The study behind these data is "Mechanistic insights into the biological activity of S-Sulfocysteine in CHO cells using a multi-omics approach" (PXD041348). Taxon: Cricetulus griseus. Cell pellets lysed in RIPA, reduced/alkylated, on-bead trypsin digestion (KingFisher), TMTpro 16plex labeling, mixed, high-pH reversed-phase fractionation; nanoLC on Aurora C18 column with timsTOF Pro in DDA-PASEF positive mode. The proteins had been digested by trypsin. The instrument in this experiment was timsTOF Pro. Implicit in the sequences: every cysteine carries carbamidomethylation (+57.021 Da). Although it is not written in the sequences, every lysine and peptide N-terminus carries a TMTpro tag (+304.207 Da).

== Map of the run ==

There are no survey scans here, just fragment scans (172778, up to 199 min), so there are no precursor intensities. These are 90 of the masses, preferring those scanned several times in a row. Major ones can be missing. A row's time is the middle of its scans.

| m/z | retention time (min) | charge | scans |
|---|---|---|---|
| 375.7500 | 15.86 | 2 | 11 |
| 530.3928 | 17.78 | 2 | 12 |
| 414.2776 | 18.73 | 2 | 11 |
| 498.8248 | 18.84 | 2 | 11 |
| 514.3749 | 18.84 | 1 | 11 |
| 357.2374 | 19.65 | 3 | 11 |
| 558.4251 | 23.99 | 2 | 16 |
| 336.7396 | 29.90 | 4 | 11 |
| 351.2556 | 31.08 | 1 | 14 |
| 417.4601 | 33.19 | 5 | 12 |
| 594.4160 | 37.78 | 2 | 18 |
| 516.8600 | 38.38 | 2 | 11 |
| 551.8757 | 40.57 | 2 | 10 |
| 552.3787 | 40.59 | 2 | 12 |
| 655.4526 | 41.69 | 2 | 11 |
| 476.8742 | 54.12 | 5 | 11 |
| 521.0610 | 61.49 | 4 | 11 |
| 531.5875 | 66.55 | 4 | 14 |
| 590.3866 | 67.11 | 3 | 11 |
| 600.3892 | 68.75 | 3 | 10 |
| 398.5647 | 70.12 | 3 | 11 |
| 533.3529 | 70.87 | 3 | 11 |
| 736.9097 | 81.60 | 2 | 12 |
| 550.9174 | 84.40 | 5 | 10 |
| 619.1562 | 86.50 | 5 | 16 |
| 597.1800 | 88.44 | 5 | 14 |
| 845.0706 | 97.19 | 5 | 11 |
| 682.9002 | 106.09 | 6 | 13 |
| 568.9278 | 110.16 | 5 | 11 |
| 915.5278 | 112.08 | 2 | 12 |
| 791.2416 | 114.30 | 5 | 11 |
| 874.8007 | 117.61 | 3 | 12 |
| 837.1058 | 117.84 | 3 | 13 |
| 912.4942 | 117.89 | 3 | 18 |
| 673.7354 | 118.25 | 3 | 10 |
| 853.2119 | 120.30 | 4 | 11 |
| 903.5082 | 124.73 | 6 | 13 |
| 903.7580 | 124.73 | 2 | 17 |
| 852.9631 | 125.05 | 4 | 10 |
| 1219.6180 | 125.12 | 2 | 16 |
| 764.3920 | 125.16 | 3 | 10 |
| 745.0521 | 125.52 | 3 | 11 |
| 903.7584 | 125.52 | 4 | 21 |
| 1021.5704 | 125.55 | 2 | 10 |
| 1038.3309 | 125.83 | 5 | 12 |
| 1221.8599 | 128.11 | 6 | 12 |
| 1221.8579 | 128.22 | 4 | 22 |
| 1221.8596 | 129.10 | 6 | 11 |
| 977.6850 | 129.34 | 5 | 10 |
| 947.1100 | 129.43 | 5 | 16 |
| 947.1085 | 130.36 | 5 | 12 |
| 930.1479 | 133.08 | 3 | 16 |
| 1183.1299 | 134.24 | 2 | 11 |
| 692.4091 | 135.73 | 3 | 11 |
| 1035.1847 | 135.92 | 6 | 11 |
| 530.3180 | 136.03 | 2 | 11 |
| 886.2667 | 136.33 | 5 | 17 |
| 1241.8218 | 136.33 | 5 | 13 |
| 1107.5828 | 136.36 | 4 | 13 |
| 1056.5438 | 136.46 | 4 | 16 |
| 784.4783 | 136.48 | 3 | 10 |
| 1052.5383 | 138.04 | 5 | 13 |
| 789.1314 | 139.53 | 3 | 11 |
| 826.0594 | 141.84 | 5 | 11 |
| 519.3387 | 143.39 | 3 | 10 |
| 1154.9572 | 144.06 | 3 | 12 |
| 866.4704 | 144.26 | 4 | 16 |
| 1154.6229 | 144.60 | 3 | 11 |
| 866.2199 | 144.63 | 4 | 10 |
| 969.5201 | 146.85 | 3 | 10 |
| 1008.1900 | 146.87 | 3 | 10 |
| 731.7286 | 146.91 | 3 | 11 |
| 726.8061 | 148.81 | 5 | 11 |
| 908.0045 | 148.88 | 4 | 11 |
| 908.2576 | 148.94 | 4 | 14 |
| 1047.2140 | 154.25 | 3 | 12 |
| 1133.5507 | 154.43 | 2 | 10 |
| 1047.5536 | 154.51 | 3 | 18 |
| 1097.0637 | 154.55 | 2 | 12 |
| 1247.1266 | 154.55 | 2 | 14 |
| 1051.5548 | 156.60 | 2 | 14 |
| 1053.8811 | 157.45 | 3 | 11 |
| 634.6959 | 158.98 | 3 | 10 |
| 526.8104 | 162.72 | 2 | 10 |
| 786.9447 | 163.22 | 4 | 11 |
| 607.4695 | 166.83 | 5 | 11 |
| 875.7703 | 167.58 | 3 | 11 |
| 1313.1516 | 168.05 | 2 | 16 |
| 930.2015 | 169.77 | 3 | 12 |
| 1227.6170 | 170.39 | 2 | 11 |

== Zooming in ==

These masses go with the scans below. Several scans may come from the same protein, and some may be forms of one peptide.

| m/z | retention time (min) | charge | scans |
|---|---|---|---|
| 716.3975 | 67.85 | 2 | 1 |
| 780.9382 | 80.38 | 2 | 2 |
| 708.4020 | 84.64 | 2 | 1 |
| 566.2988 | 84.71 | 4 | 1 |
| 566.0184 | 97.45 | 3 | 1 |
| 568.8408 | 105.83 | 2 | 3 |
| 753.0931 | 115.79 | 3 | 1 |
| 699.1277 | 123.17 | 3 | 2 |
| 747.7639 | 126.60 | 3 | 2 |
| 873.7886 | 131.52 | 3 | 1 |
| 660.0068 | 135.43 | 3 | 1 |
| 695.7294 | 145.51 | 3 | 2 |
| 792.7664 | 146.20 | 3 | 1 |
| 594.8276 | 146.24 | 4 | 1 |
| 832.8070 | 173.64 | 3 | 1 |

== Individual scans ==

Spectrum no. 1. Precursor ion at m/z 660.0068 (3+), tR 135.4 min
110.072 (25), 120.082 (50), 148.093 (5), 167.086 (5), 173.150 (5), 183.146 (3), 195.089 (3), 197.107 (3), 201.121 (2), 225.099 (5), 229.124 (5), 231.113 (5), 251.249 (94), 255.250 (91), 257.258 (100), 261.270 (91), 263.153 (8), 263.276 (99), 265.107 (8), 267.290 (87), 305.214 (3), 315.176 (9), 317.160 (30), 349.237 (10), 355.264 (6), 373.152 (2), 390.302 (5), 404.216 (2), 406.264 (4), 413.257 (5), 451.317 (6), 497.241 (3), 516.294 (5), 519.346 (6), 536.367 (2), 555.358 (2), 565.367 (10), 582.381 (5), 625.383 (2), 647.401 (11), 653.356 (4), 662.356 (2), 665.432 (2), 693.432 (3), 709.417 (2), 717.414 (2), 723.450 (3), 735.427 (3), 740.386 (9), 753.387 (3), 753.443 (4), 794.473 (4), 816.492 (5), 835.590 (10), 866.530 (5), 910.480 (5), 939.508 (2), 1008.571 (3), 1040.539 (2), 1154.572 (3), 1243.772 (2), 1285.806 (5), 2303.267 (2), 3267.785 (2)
Peaks accounted for: 120.082 -> imm. F | 110.072 -> imm. H | 565.367 -> b2 | 740.386 -> y6 | 516.294 -> y4 | 910.480 -> y8 | 390.302 -> a1 | 653.356 -> y5 | 693.432 -> b3 | 305.214 -> intact tag | 1154.572 -> y10 | 939.508 -> b5 | 665.432 -> a3
Top candidate: IFQMDEGLSHIMPR (good)

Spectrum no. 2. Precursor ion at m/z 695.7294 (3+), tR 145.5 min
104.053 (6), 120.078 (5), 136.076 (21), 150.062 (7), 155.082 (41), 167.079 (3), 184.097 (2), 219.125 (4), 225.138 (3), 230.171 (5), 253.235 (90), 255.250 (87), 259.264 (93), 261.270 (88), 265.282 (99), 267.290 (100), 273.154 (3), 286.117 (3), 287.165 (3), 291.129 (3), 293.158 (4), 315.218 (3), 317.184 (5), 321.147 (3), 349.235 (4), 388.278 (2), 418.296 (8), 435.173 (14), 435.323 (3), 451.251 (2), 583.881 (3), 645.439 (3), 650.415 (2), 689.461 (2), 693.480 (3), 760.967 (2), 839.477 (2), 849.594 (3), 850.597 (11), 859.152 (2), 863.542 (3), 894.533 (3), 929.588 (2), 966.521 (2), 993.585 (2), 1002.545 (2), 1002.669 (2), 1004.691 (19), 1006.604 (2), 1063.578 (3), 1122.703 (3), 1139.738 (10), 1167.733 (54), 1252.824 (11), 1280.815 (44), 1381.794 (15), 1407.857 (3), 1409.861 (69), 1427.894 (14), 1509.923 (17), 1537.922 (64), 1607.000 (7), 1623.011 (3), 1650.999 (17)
Peaks accounted for: 1409.861 -> b7 | 1537.922 -> b8 | 1167.733 -> b5 | 1280.815 -> b6 | 136.076 -> imm. Y | 1650.999 -> b9 | 1509.923 -> a8 | 435.173 -> y4 | 1252.824 -> a6 | 850.597 -> b2 | 1139.738 -> a5 | 418.296 -> b1 | 104.053 -> imm. M | 1623.011 -> a9 | 894.533 -> b11-NH3++
Top candidate: LKPGYLEQLPGMM (firm)

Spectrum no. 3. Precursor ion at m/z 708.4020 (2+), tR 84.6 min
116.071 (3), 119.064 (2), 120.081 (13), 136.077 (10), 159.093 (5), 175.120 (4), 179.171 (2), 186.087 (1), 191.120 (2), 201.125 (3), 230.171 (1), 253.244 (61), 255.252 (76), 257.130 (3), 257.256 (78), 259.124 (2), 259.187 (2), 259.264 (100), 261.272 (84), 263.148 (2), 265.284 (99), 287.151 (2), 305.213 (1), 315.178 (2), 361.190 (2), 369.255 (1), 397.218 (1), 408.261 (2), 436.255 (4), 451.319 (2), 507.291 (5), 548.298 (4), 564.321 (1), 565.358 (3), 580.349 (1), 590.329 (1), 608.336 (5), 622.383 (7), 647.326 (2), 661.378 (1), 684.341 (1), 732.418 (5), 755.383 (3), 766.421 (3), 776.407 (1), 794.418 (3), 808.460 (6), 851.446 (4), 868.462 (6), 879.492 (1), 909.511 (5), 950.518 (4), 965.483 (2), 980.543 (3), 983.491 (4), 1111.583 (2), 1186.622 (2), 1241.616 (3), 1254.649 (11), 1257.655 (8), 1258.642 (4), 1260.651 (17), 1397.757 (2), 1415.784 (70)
Peaks accounted for: 1415.784 -> parent | 622.383 -> y3 | 808.460 -> y4 | 608.336 -> b3 | 159.093 -> imm. W | 507.291 -> b2 | 909.511 -> y5 | 436.255 -> b1 | 851.446 -> b5 | 980.543 -> y6 | 565.358 -> y2 | 794.418 -> b4 | 766.421 -> a4 | 965.483 -> b6 | 451.319 -> y1 | 408.261 -> a1 | 776.407 -> b4-H2O | 305.213 -> intact tag | 580.349 -> a3 | 590.329 -> b3-H2O
Top candidate: MATWGNK (good)
Probably co-isolated: QDIAFAYQR, 2+, precursor 708.38. Ions: 175.120 -> y1 | 548.298 -> b2 | 661.378 -> b3 | 684.341 -> y5 | 732.418 -> b4 | 755.383 -> y6 | 868.462 -> y7 | 879.492 -> b5 | 950.518 -> b6 | 983.491 -> y8

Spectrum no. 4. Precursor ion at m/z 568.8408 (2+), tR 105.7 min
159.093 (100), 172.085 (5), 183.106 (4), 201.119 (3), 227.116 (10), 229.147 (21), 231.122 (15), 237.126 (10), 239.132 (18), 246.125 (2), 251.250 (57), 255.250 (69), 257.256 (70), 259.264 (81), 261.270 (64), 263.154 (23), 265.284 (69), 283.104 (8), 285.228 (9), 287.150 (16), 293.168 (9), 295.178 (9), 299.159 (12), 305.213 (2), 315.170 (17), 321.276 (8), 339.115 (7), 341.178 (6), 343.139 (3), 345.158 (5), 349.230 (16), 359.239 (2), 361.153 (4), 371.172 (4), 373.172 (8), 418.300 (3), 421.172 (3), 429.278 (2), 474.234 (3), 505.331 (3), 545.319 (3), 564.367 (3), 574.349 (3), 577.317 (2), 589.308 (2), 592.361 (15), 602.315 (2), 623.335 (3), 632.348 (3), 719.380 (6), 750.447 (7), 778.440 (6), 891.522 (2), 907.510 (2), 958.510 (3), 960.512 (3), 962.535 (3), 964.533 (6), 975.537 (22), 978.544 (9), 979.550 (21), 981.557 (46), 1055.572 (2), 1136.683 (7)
Peaks accounted for: 159.093 -> imm. W | 592.361 -> b3 | 750.447 -> a4 | 778.440 -> b4 | 719.380 -> y6 | 505.331 -> b2 | 574.349 -> b3-H2O | 418.300 -> b1 | 632.348 -> y5 | 564.367 -> a3 | 545.319 -> y4 | 305.213 -> intact tag | 891.522 -> b5 | 359.239 -> y3
Top candidate: ISSWLAR (tentative)

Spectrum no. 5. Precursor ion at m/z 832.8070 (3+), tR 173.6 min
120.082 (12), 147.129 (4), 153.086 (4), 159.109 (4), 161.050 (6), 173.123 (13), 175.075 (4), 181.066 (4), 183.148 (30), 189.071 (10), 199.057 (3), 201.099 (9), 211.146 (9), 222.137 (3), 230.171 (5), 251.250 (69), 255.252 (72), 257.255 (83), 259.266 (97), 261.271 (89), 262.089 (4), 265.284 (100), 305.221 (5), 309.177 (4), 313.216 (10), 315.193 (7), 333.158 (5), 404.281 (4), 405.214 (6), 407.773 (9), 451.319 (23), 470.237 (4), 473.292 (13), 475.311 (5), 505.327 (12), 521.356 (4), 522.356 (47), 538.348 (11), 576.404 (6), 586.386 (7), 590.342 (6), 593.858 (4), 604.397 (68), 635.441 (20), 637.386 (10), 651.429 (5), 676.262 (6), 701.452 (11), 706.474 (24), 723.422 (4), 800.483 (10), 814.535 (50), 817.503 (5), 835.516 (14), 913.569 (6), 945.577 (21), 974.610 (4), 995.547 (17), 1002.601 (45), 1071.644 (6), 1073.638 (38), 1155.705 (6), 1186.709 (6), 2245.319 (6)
Peaks accounted for: 604.397 -> b3 | 814.535 -> b5 | 522.356 -> y2 | 1002.601 -> b7 | 1073.638 -> b8 | 706.474 -> y4 | 451.319 -> y1 | 945.577 -> b6 | 635.441 -> y3 | 995.547 -> y6 | 835.516 -> y5 | 505.327 -> b2 | 701.452 -> b4 | 586.386 -> b3-H2O | 576.404 -> a3 | 1186.709 -> b9 | 817.503 -> y5-H2O | 404.281 -> b1
Top candidate: VTVPLMGAISDLCEALAK (firm)

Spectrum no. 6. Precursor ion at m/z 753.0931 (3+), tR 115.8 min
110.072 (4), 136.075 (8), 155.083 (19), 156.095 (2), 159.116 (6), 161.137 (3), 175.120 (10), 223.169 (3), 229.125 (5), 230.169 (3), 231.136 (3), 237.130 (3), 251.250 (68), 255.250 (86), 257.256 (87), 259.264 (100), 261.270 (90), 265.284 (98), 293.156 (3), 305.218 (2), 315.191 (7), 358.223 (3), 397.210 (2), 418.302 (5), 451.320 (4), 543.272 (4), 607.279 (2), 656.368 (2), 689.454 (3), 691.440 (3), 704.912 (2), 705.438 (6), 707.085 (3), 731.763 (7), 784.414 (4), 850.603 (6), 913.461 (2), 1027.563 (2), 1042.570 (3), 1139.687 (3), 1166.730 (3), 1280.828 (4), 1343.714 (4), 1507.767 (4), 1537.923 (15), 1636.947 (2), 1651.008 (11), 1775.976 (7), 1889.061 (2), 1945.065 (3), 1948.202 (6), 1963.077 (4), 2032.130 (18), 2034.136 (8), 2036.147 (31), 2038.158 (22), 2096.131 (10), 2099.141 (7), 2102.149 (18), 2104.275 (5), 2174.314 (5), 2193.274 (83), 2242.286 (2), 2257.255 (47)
Peaks accounted for: 1537.923 -> b8 | 1651.008 -> b9 | 175.120 -> y1 | 136.075 -> imm. Y | 731.763 -> parent-CH4SO+++ | 1775.976 -> y13-CH4SO | 705.438 -> b7++ | 850.603 -> b2 | 418.302 -> b1 | 543.272 -> y5-CH4SO | 784.414 -> y7-CH4SO | 1280.828 -> b6 | 607.279 -> y5 | 913.461 -> y8-CH4SO | 305.218 -> intact tag
Top candidate: LKPGYLEQLPGM[Oxidation]MR (tentative); LKPGYLEQLPGMM[Oxidation]R (tentative)

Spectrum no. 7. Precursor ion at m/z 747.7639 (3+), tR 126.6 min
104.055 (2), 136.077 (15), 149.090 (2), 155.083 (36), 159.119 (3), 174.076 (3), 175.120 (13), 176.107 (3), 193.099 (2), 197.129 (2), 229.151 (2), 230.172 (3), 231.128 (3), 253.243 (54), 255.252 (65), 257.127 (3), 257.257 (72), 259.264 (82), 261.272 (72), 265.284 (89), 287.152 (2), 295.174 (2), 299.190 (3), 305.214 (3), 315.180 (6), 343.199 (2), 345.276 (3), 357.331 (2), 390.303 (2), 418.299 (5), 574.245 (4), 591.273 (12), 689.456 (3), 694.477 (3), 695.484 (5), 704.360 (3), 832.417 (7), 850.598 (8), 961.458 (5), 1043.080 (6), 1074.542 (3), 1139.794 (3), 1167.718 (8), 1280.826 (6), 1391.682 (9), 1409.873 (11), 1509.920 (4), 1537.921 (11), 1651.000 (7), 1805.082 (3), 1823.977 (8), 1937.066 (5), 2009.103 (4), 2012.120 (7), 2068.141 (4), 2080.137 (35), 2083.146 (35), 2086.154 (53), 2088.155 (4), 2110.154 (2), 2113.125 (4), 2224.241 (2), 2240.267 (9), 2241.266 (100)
Relative to scan 2, this peptide measures about 156.10 Da heavier. Recurring here: that scan's b1, b2, b6, b7, b8 and b9. Moved by the same mass: scan 2's y4 to 591.273 (y5 here).
Peaks accounted for: 2241.266 -> parent | 136.077 -> imm. Y | 175.120 -> y1 | 591.273 -> y5 | 1537.921 -> b8 | 1409.873 -> b7 | 1391.682 -> y12 | 1823.977 -> y13 | 850.598 -> b2 | 832.417 -> y7 | 1651.000 -> b9 | 1280.826 -> b6 | 418.299 -> b1 | 961.458 -> y8 | 574.245 -> y5-NH3 | 1509.920 -> a8 | 704.360 -> y6 | 1074.542 -> y9 | 305.214 -> intact tag | 1805.082 -> b11 | 390.303 -> a1 | 104.055 -> imm. M
Top candidate: LKPGYLEQLPGMMR (firm)

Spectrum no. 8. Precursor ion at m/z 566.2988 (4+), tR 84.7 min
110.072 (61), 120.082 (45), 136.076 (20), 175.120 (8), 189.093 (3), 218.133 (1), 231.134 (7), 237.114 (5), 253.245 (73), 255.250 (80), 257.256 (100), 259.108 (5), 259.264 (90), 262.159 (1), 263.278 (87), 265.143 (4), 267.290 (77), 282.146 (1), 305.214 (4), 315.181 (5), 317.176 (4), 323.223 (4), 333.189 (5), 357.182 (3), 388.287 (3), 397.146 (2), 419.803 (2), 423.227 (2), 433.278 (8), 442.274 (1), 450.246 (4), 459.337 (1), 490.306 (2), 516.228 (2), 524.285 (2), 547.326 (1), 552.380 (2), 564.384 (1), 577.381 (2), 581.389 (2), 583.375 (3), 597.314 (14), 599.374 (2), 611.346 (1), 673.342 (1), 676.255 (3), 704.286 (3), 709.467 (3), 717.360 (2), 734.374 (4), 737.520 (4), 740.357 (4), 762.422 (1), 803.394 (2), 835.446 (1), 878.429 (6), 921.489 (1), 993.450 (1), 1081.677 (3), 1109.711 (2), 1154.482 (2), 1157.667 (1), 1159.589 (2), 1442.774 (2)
Peaks accounted for: 110.072 -> imm. H | 120.082 -> imm. F | 597.314 -> y4 | 175.120 -> y1 | 878.429 -> y7 | 450.246 -> y3 | 734.374 -> y5 | 737.520 -> b1 | 305.214 -> intact tag | 717.360 -> y5-NH3 | 1109.711 -> b4 | 803.394 -> y6-H2O | 993.450 -> y8
Top candidate: KQPFCDGSHFFQR (firm)

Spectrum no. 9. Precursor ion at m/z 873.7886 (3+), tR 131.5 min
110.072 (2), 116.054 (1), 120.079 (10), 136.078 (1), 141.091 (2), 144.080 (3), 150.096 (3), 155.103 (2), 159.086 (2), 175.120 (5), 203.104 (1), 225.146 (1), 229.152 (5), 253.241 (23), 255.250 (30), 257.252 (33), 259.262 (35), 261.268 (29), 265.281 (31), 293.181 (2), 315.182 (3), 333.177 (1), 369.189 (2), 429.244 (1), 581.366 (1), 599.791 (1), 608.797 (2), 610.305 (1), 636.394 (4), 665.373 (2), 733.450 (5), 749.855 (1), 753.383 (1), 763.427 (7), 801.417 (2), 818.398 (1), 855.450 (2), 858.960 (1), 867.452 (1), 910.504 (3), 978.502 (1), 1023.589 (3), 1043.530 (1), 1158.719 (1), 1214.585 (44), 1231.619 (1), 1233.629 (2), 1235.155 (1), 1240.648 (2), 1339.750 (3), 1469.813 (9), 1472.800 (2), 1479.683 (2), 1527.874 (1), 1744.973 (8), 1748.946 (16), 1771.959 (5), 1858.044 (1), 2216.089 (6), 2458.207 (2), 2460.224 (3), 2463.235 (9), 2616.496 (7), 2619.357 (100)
Peaks accounted for: 2619.357 -> parent | 1214.585 -> y9 | 120.079 -> imm. F | 763.427 -> b4 | 2216.089 -> y18 | 175.120 -> y1 | 910.504 -> b5 | 1023.589 -> b6 | 1479.683 -> y12-H2O | 978.502 -> y16++
Top candidate: VMEVFLVPADPQCRPIQCR (good)

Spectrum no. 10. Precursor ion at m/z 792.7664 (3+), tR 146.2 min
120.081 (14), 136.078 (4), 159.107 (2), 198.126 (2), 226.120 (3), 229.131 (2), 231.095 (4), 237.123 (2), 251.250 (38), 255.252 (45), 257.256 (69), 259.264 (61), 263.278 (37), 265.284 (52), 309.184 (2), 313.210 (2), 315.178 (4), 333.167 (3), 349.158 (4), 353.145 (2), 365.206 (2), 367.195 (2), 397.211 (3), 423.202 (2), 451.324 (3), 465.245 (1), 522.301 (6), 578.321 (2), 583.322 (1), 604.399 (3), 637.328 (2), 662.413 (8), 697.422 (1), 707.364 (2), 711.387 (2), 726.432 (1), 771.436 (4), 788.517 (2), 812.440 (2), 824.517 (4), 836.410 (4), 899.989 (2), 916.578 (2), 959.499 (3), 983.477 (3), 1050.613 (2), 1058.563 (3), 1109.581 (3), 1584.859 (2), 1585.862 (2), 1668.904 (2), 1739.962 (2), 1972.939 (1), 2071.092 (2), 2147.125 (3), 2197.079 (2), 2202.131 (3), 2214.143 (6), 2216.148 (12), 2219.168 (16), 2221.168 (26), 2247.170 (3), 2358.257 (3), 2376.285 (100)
Peaks accounted for: 2376.285 -> parent | 120.081 -> imm. F | 522.301 -> y4 | 836.410 -> b4 | 983.477 -> b5 | 637.328 -> y5 | 578.321 -> b2 | 1739.962 -> b9 | 899.989 -> y12++ | 707.364 -> b3 | 697.422 -> y9++ | 465.245 -> b1
Top candidate: CLEEFPNLKDFISR (good)

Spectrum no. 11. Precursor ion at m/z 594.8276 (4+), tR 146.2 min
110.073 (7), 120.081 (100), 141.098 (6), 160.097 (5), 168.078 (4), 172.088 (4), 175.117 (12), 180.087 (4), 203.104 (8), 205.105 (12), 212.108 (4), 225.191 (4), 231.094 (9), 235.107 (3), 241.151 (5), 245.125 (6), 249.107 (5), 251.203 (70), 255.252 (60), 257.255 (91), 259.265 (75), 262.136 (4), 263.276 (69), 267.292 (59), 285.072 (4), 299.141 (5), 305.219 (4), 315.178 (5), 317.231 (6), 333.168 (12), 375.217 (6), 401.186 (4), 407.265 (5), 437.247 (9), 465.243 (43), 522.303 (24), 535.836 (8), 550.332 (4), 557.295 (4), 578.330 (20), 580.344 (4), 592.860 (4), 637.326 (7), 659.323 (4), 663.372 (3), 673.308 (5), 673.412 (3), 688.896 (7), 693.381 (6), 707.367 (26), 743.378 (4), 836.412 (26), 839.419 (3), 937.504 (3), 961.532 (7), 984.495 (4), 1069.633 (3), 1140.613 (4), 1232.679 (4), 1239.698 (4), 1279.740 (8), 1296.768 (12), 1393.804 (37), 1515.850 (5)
The same neutral mass as scan 10, at another charge and at about the same time. Shared peaks include that scan's b1, b2, b3, b4, y4 and y5.
Peaks accounted for: 120.081 -> imm. F | 465.243 -> b1 | 1393.804 -> y9 | 707.367 -> b3 | 836.412 -> b4 | 522.303 -> y4 | 578.330 -> b2 | 1296.768 -> y8 | 175.117 -> y1 | 437.247 -> a1 | 1279.740 -> y8-NH3 | 637.326 -> y5 | 688.896 -> y9-NH3++ | 245.125 -> y2-NH3 | 550.332 -> a2 | 1069.633 -> y6
Top candidate: CLEEFPNLKDFISR (firm)

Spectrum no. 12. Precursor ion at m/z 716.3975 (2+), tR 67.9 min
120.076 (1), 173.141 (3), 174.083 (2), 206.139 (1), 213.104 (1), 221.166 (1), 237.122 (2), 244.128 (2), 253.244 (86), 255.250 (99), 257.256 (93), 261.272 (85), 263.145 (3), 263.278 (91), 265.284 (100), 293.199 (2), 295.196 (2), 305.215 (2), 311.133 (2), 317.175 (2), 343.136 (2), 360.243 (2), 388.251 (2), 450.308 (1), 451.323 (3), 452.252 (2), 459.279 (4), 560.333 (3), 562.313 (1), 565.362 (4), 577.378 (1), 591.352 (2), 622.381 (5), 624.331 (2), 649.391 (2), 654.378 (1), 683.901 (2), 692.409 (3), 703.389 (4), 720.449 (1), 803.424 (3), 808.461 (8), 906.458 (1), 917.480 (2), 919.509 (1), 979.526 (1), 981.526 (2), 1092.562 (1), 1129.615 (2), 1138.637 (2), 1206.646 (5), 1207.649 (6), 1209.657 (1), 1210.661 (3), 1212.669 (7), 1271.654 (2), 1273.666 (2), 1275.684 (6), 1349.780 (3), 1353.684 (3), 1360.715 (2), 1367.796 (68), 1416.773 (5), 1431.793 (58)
Compared with scan 3, the neutral mass is about 15.99 Da heavier. Recurring here: scan 3's y1, y2, y3 and y4. Shifted by that mass: that scan's b1 to 452.252, b3 to 624.331.
Peaks accounted for: 1431.793 -> parent | 808.461 -> y4 | 622.381 -> y3 | 565.362 -> y2 | 451.323 -> y1 | 560.333 -> b3-CH4SO | 917.480 -> b6-CH4SO | 624.331 -> b3 | 305.215 -> intact tag | 452.252 -> b1
Top candidate: M[Oxidation]ATWGNK (good)

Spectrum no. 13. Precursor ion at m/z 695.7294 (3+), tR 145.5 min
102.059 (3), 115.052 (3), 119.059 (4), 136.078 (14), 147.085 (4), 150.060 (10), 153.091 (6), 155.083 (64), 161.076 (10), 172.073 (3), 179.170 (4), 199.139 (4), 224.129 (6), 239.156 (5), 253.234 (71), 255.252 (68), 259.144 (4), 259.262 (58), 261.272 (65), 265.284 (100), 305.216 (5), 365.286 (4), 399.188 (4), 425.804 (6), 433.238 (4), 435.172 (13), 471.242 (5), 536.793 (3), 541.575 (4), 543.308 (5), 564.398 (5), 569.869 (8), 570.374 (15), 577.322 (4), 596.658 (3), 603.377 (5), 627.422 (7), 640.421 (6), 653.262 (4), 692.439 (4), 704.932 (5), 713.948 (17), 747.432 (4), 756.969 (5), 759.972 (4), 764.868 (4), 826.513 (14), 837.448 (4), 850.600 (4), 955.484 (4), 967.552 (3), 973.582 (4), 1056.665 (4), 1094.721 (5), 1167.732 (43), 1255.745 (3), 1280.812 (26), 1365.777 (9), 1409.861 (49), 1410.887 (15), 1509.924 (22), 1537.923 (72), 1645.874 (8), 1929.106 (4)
Same precursor as scan 2 and at about the same time. The peaks in common include that scan's b2, b5, b6, b7, b8 and y4.
Peaks accounted for: 1537.923 -> b8 | 1409.861 -> b7 | 1167.732 -> b5 | 1280.812 -> b6 | 1509.924 -> a8 | 136.078 -> imm. Y | 435.172 -> y4 | 150.060 -> y1 | 425.804 -> b2++ | 305.216 -> intact tag | 850.600 -> b2
Top candidate: LKPGYLEQLPGMM (firm)

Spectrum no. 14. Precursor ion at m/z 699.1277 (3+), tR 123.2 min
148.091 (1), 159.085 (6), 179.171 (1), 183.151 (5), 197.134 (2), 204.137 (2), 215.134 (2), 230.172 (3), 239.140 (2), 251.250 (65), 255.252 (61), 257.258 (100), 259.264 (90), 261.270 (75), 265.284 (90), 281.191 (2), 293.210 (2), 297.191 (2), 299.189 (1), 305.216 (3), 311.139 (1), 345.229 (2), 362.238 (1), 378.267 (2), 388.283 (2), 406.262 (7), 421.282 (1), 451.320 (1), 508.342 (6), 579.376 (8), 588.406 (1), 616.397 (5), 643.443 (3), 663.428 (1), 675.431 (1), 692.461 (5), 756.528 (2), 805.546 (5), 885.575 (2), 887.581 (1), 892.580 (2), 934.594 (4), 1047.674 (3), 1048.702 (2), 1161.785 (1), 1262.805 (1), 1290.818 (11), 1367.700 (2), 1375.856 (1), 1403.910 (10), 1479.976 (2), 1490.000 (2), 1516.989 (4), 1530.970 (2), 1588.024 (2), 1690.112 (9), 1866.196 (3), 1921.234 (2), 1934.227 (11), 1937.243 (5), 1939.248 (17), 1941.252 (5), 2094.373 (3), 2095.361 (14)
Peaks accounted for: 2095.361 -> parent | 1290.818 -> b6 | 1403.910 -> b7 | 1690.112 -> y10 | 579.376 -> y3 | 406.262 -> b1 | 508.342 -> y2 | 805.546 -> y5 | 692.461 -> y4 | 616.397 -> b3 | 934.594 -> y6 | 1516.989 -> b8 | 305.216 -> intact tag | 1047.674 -> y7 | 1588.024 -> b9 | 1479.976 -> y8 | 1048.702 -> b4 | 378.267 -> a1 | 451.320 -> y1 | 1161.785 -> b5 | 588.406 -> a3 | 675.431 -> y4-NH3
Top candidate: TPIKLELIAGK (good)

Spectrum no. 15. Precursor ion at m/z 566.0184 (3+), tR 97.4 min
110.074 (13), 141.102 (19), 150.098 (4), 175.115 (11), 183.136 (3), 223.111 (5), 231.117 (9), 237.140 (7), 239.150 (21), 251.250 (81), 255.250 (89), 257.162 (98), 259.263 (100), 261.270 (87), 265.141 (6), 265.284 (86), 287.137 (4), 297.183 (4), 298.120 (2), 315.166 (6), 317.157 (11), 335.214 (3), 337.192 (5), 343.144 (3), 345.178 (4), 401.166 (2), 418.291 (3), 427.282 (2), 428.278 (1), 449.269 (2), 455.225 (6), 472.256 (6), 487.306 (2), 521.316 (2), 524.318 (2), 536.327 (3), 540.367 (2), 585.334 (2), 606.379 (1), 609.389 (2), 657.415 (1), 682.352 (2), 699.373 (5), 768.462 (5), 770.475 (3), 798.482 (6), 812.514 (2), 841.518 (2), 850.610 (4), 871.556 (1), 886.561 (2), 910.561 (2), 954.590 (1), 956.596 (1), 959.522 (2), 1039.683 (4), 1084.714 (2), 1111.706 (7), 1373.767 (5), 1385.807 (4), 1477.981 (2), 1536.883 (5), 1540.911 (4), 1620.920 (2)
Peaks accounted for: 1111.706 -> b4 | 455.225 -> y4-NH3 | 472.256 -> y4 | 699.373 -> y6 | 287.137 -> y2-NH3 | 850.610 -> b2 | 585.334 -> y5 | 682.352 -> y6-NH3 | 959.522 -> y8
Top candidate: KLFNIPAER (good)

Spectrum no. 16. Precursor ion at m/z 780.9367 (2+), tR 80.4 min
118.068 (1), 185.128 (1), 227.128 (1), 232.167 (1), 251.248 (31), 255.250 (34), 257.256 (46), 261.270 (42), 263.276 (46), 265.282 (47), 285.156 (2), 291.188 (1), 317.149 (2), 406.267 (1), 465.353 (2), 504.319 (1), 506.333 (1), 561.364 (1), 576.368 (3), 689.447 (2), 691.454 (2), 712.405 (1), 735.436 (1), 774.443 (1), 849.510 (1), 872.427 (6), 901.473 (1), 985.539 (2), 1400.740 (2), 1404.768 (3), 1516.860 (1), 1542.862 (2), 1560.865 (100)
Peaks accounted for: 1560.865 -> parent | 872.427 -> y4 | 576.368 -> b3 | 689.447 -> b4 | 406.267 -> b1 | 712.405 -> y3
Top candidate: TVALCTCK (good)

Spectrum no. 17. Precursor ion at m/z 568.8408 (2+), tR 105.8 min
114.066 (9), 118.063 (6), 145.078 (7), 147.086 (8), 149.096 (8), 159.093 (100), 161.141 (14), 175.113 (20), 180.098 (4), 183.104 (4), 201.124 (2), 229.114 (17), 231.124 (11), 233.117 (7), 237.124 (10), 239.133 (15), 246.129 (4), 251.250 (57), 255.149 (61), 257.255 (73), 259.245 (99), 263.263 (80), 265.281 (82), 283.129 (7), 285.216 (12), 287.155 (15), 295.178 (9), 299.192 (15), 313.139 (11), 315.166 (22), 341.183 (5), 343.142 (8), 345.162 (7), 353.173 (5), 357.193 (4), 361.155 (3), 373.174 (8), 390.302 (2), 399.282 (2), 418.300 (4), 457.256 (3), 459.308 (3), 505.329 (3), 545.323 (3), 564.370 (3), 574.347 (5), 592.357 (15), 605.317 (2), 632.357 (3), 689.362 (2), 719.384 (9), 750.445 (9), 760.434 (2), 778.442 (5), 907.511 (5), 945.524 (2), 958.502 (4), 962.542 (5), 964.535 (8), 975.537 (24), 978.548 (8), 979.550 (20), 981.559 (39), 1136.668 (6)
Peaks accounted for: 159.093 -> imm. W | 592.357 -> b3 | 750.445 -> a4 | 719.384 -> y6 | 1136.668 -> parent | 778.442 -> b4 | 574.347 -> b3-H2O | 418.300 -> b1 | 632.357 -> y5 | 564.370 -> a3 | 505.329 -> b2 | 545.323 -> y4 | 390.302 -> a1 | 760.434 -> b4-H2O
Top candidate: ISSWLAR (speculative)

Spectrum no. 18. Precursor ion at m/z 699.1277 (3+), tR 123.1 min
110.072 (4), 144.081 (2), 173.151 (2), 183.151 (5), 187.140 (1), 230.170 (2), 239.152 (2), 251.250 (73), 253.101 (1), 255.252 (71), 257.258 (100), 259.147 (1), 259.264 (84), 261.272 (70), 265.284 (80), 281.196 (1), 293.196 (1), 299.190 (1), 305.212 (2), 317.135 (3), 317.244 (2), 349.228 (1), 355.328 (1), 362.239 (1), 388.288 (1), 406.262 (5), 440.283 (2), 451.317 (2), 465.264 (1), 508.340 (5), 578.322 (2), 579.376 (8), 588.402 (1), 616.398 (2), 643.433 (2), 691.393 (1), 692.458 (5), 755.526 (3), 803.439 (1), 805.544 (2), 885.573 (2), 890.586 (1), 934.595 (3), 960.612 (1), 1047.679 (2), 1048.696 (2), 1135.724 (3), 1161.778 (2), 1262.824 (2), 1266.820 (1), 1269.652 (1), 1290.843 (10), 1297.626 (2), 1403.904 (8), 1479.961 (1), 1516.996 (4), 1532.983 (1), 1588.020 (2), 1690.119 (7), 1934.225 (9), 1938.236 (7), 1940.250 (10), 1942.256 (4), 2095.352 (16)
Same precursor as scan 14 and at about the same time. The peaks in common include scan 14's y2, y3, y4, y5, y6, y7, y8 and y10.
Peaks accounted for: 2095.352 -> parent | 1290.843 -> b6 | 1403.904 -> b7 | 579.376 -> y3 | 1690.119 -> y10 | 406.262 -> b1 | 508.340 -> y2 | 692.458 -> y4 | 1516.996 -> b8 | 934.595 -> y6 | 1048.696 -> b4 | 616.398 -> b3 | 805.544 -> y5 | 1161.778 -> b5 | 1047.679 -> y7 | 451.317 -> y1 | 1262.824 -> a6 | 1588.020 -> b9 | 305.212 -> intact tag | 1479.961 -> y8 | 588.402 -> a3
Top candidate: TPIKLELIAGK (good)

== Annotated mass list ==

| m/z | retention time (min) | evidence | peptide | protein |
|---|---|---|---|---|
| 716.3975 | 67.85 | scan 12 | M[Oxidation]ATWGNK | glutathione transferase (A0A061IPJ5) |
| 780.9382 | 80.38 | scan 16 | TVALCTCK | Cisd3 |
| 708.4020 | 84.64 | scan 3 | MATWGNK | glutathione transferase (A0A061IPJ5) |
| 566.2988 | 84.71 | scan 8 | KQPFCDGSHFFQR | Cisd3 |
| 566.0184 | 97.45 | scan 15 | KLFNIPAER | Ubiquitin carboxyl-terminal hydrolase (A0A061I3Y1) |
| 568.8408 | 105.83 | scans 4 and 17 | ISSWLAR (uncertain) | Cisd3, if the peptide is right |
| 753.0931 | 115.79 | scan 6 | LKPGYLEQLPGM[Oxidation]MR (site uncertain) | glutathione transferase (A0A061IPJ5) |
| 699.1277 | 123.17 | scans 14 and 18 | TPIKLELIAGK | Cisd3 |
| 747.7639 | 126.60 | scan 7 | LKPGYLEQLPGMMR | glutathione transferase (A0A061IPJ5) |
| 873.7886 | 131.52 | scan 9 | VMEVFLVPADPQCRPIQCR | Ubiquitin carboxyl-terminal hydrolase (A0A061I3Y1) |
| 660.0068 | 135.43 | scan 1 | IFQMDEGLSHIMPR | Ubiquitin carboxyl-terminal hydrolase (A0A061I3Y1) |
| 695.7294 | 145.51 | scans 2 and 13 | LKPGYLEQLPGMM | glutathione transferase (A0A061IPJ5) |
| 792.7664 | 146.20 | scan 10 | CLEEFPNLKDFISR | glutathione transferase (A0A061IPJ5) |
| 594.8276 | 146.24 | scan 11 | CLEEFPNLKDFISR | glutathione transferase (A0A061IPJ5) |
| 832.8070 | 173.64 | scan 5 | VTVPLMGAISDLCEALAK | Ubiquitin carboxyl-terminal hydrolase (A0A061I3Y1) |

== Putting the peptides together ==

- Scans 1, 5, 9 and 15: 4 peptides of Ubiquitin carboxyl-terminal hydrolase (H671_4g12611, A0A061I3Y1). These scans cover residues 172-180, 489-525 and 547-560 of its 964 residues.
- Scans 2, 3, 6, 7, 10, 11, 12 and 13: 4 peptides of glutathione transferase (H671_1g2858, A0A061IPJ5). These scans cover residues 382-395, 433-446 and 471-477 of its 707 residues.
- Scans 8, 14, 16 and 18: 3 peptides of CDGSH iron sulfur domain 3 (Cisd3, G3H5V7). These scans cover residues 55-65, 77-89 and 104-111 of its 137 residues. Scans 4 and 17 may belong here too.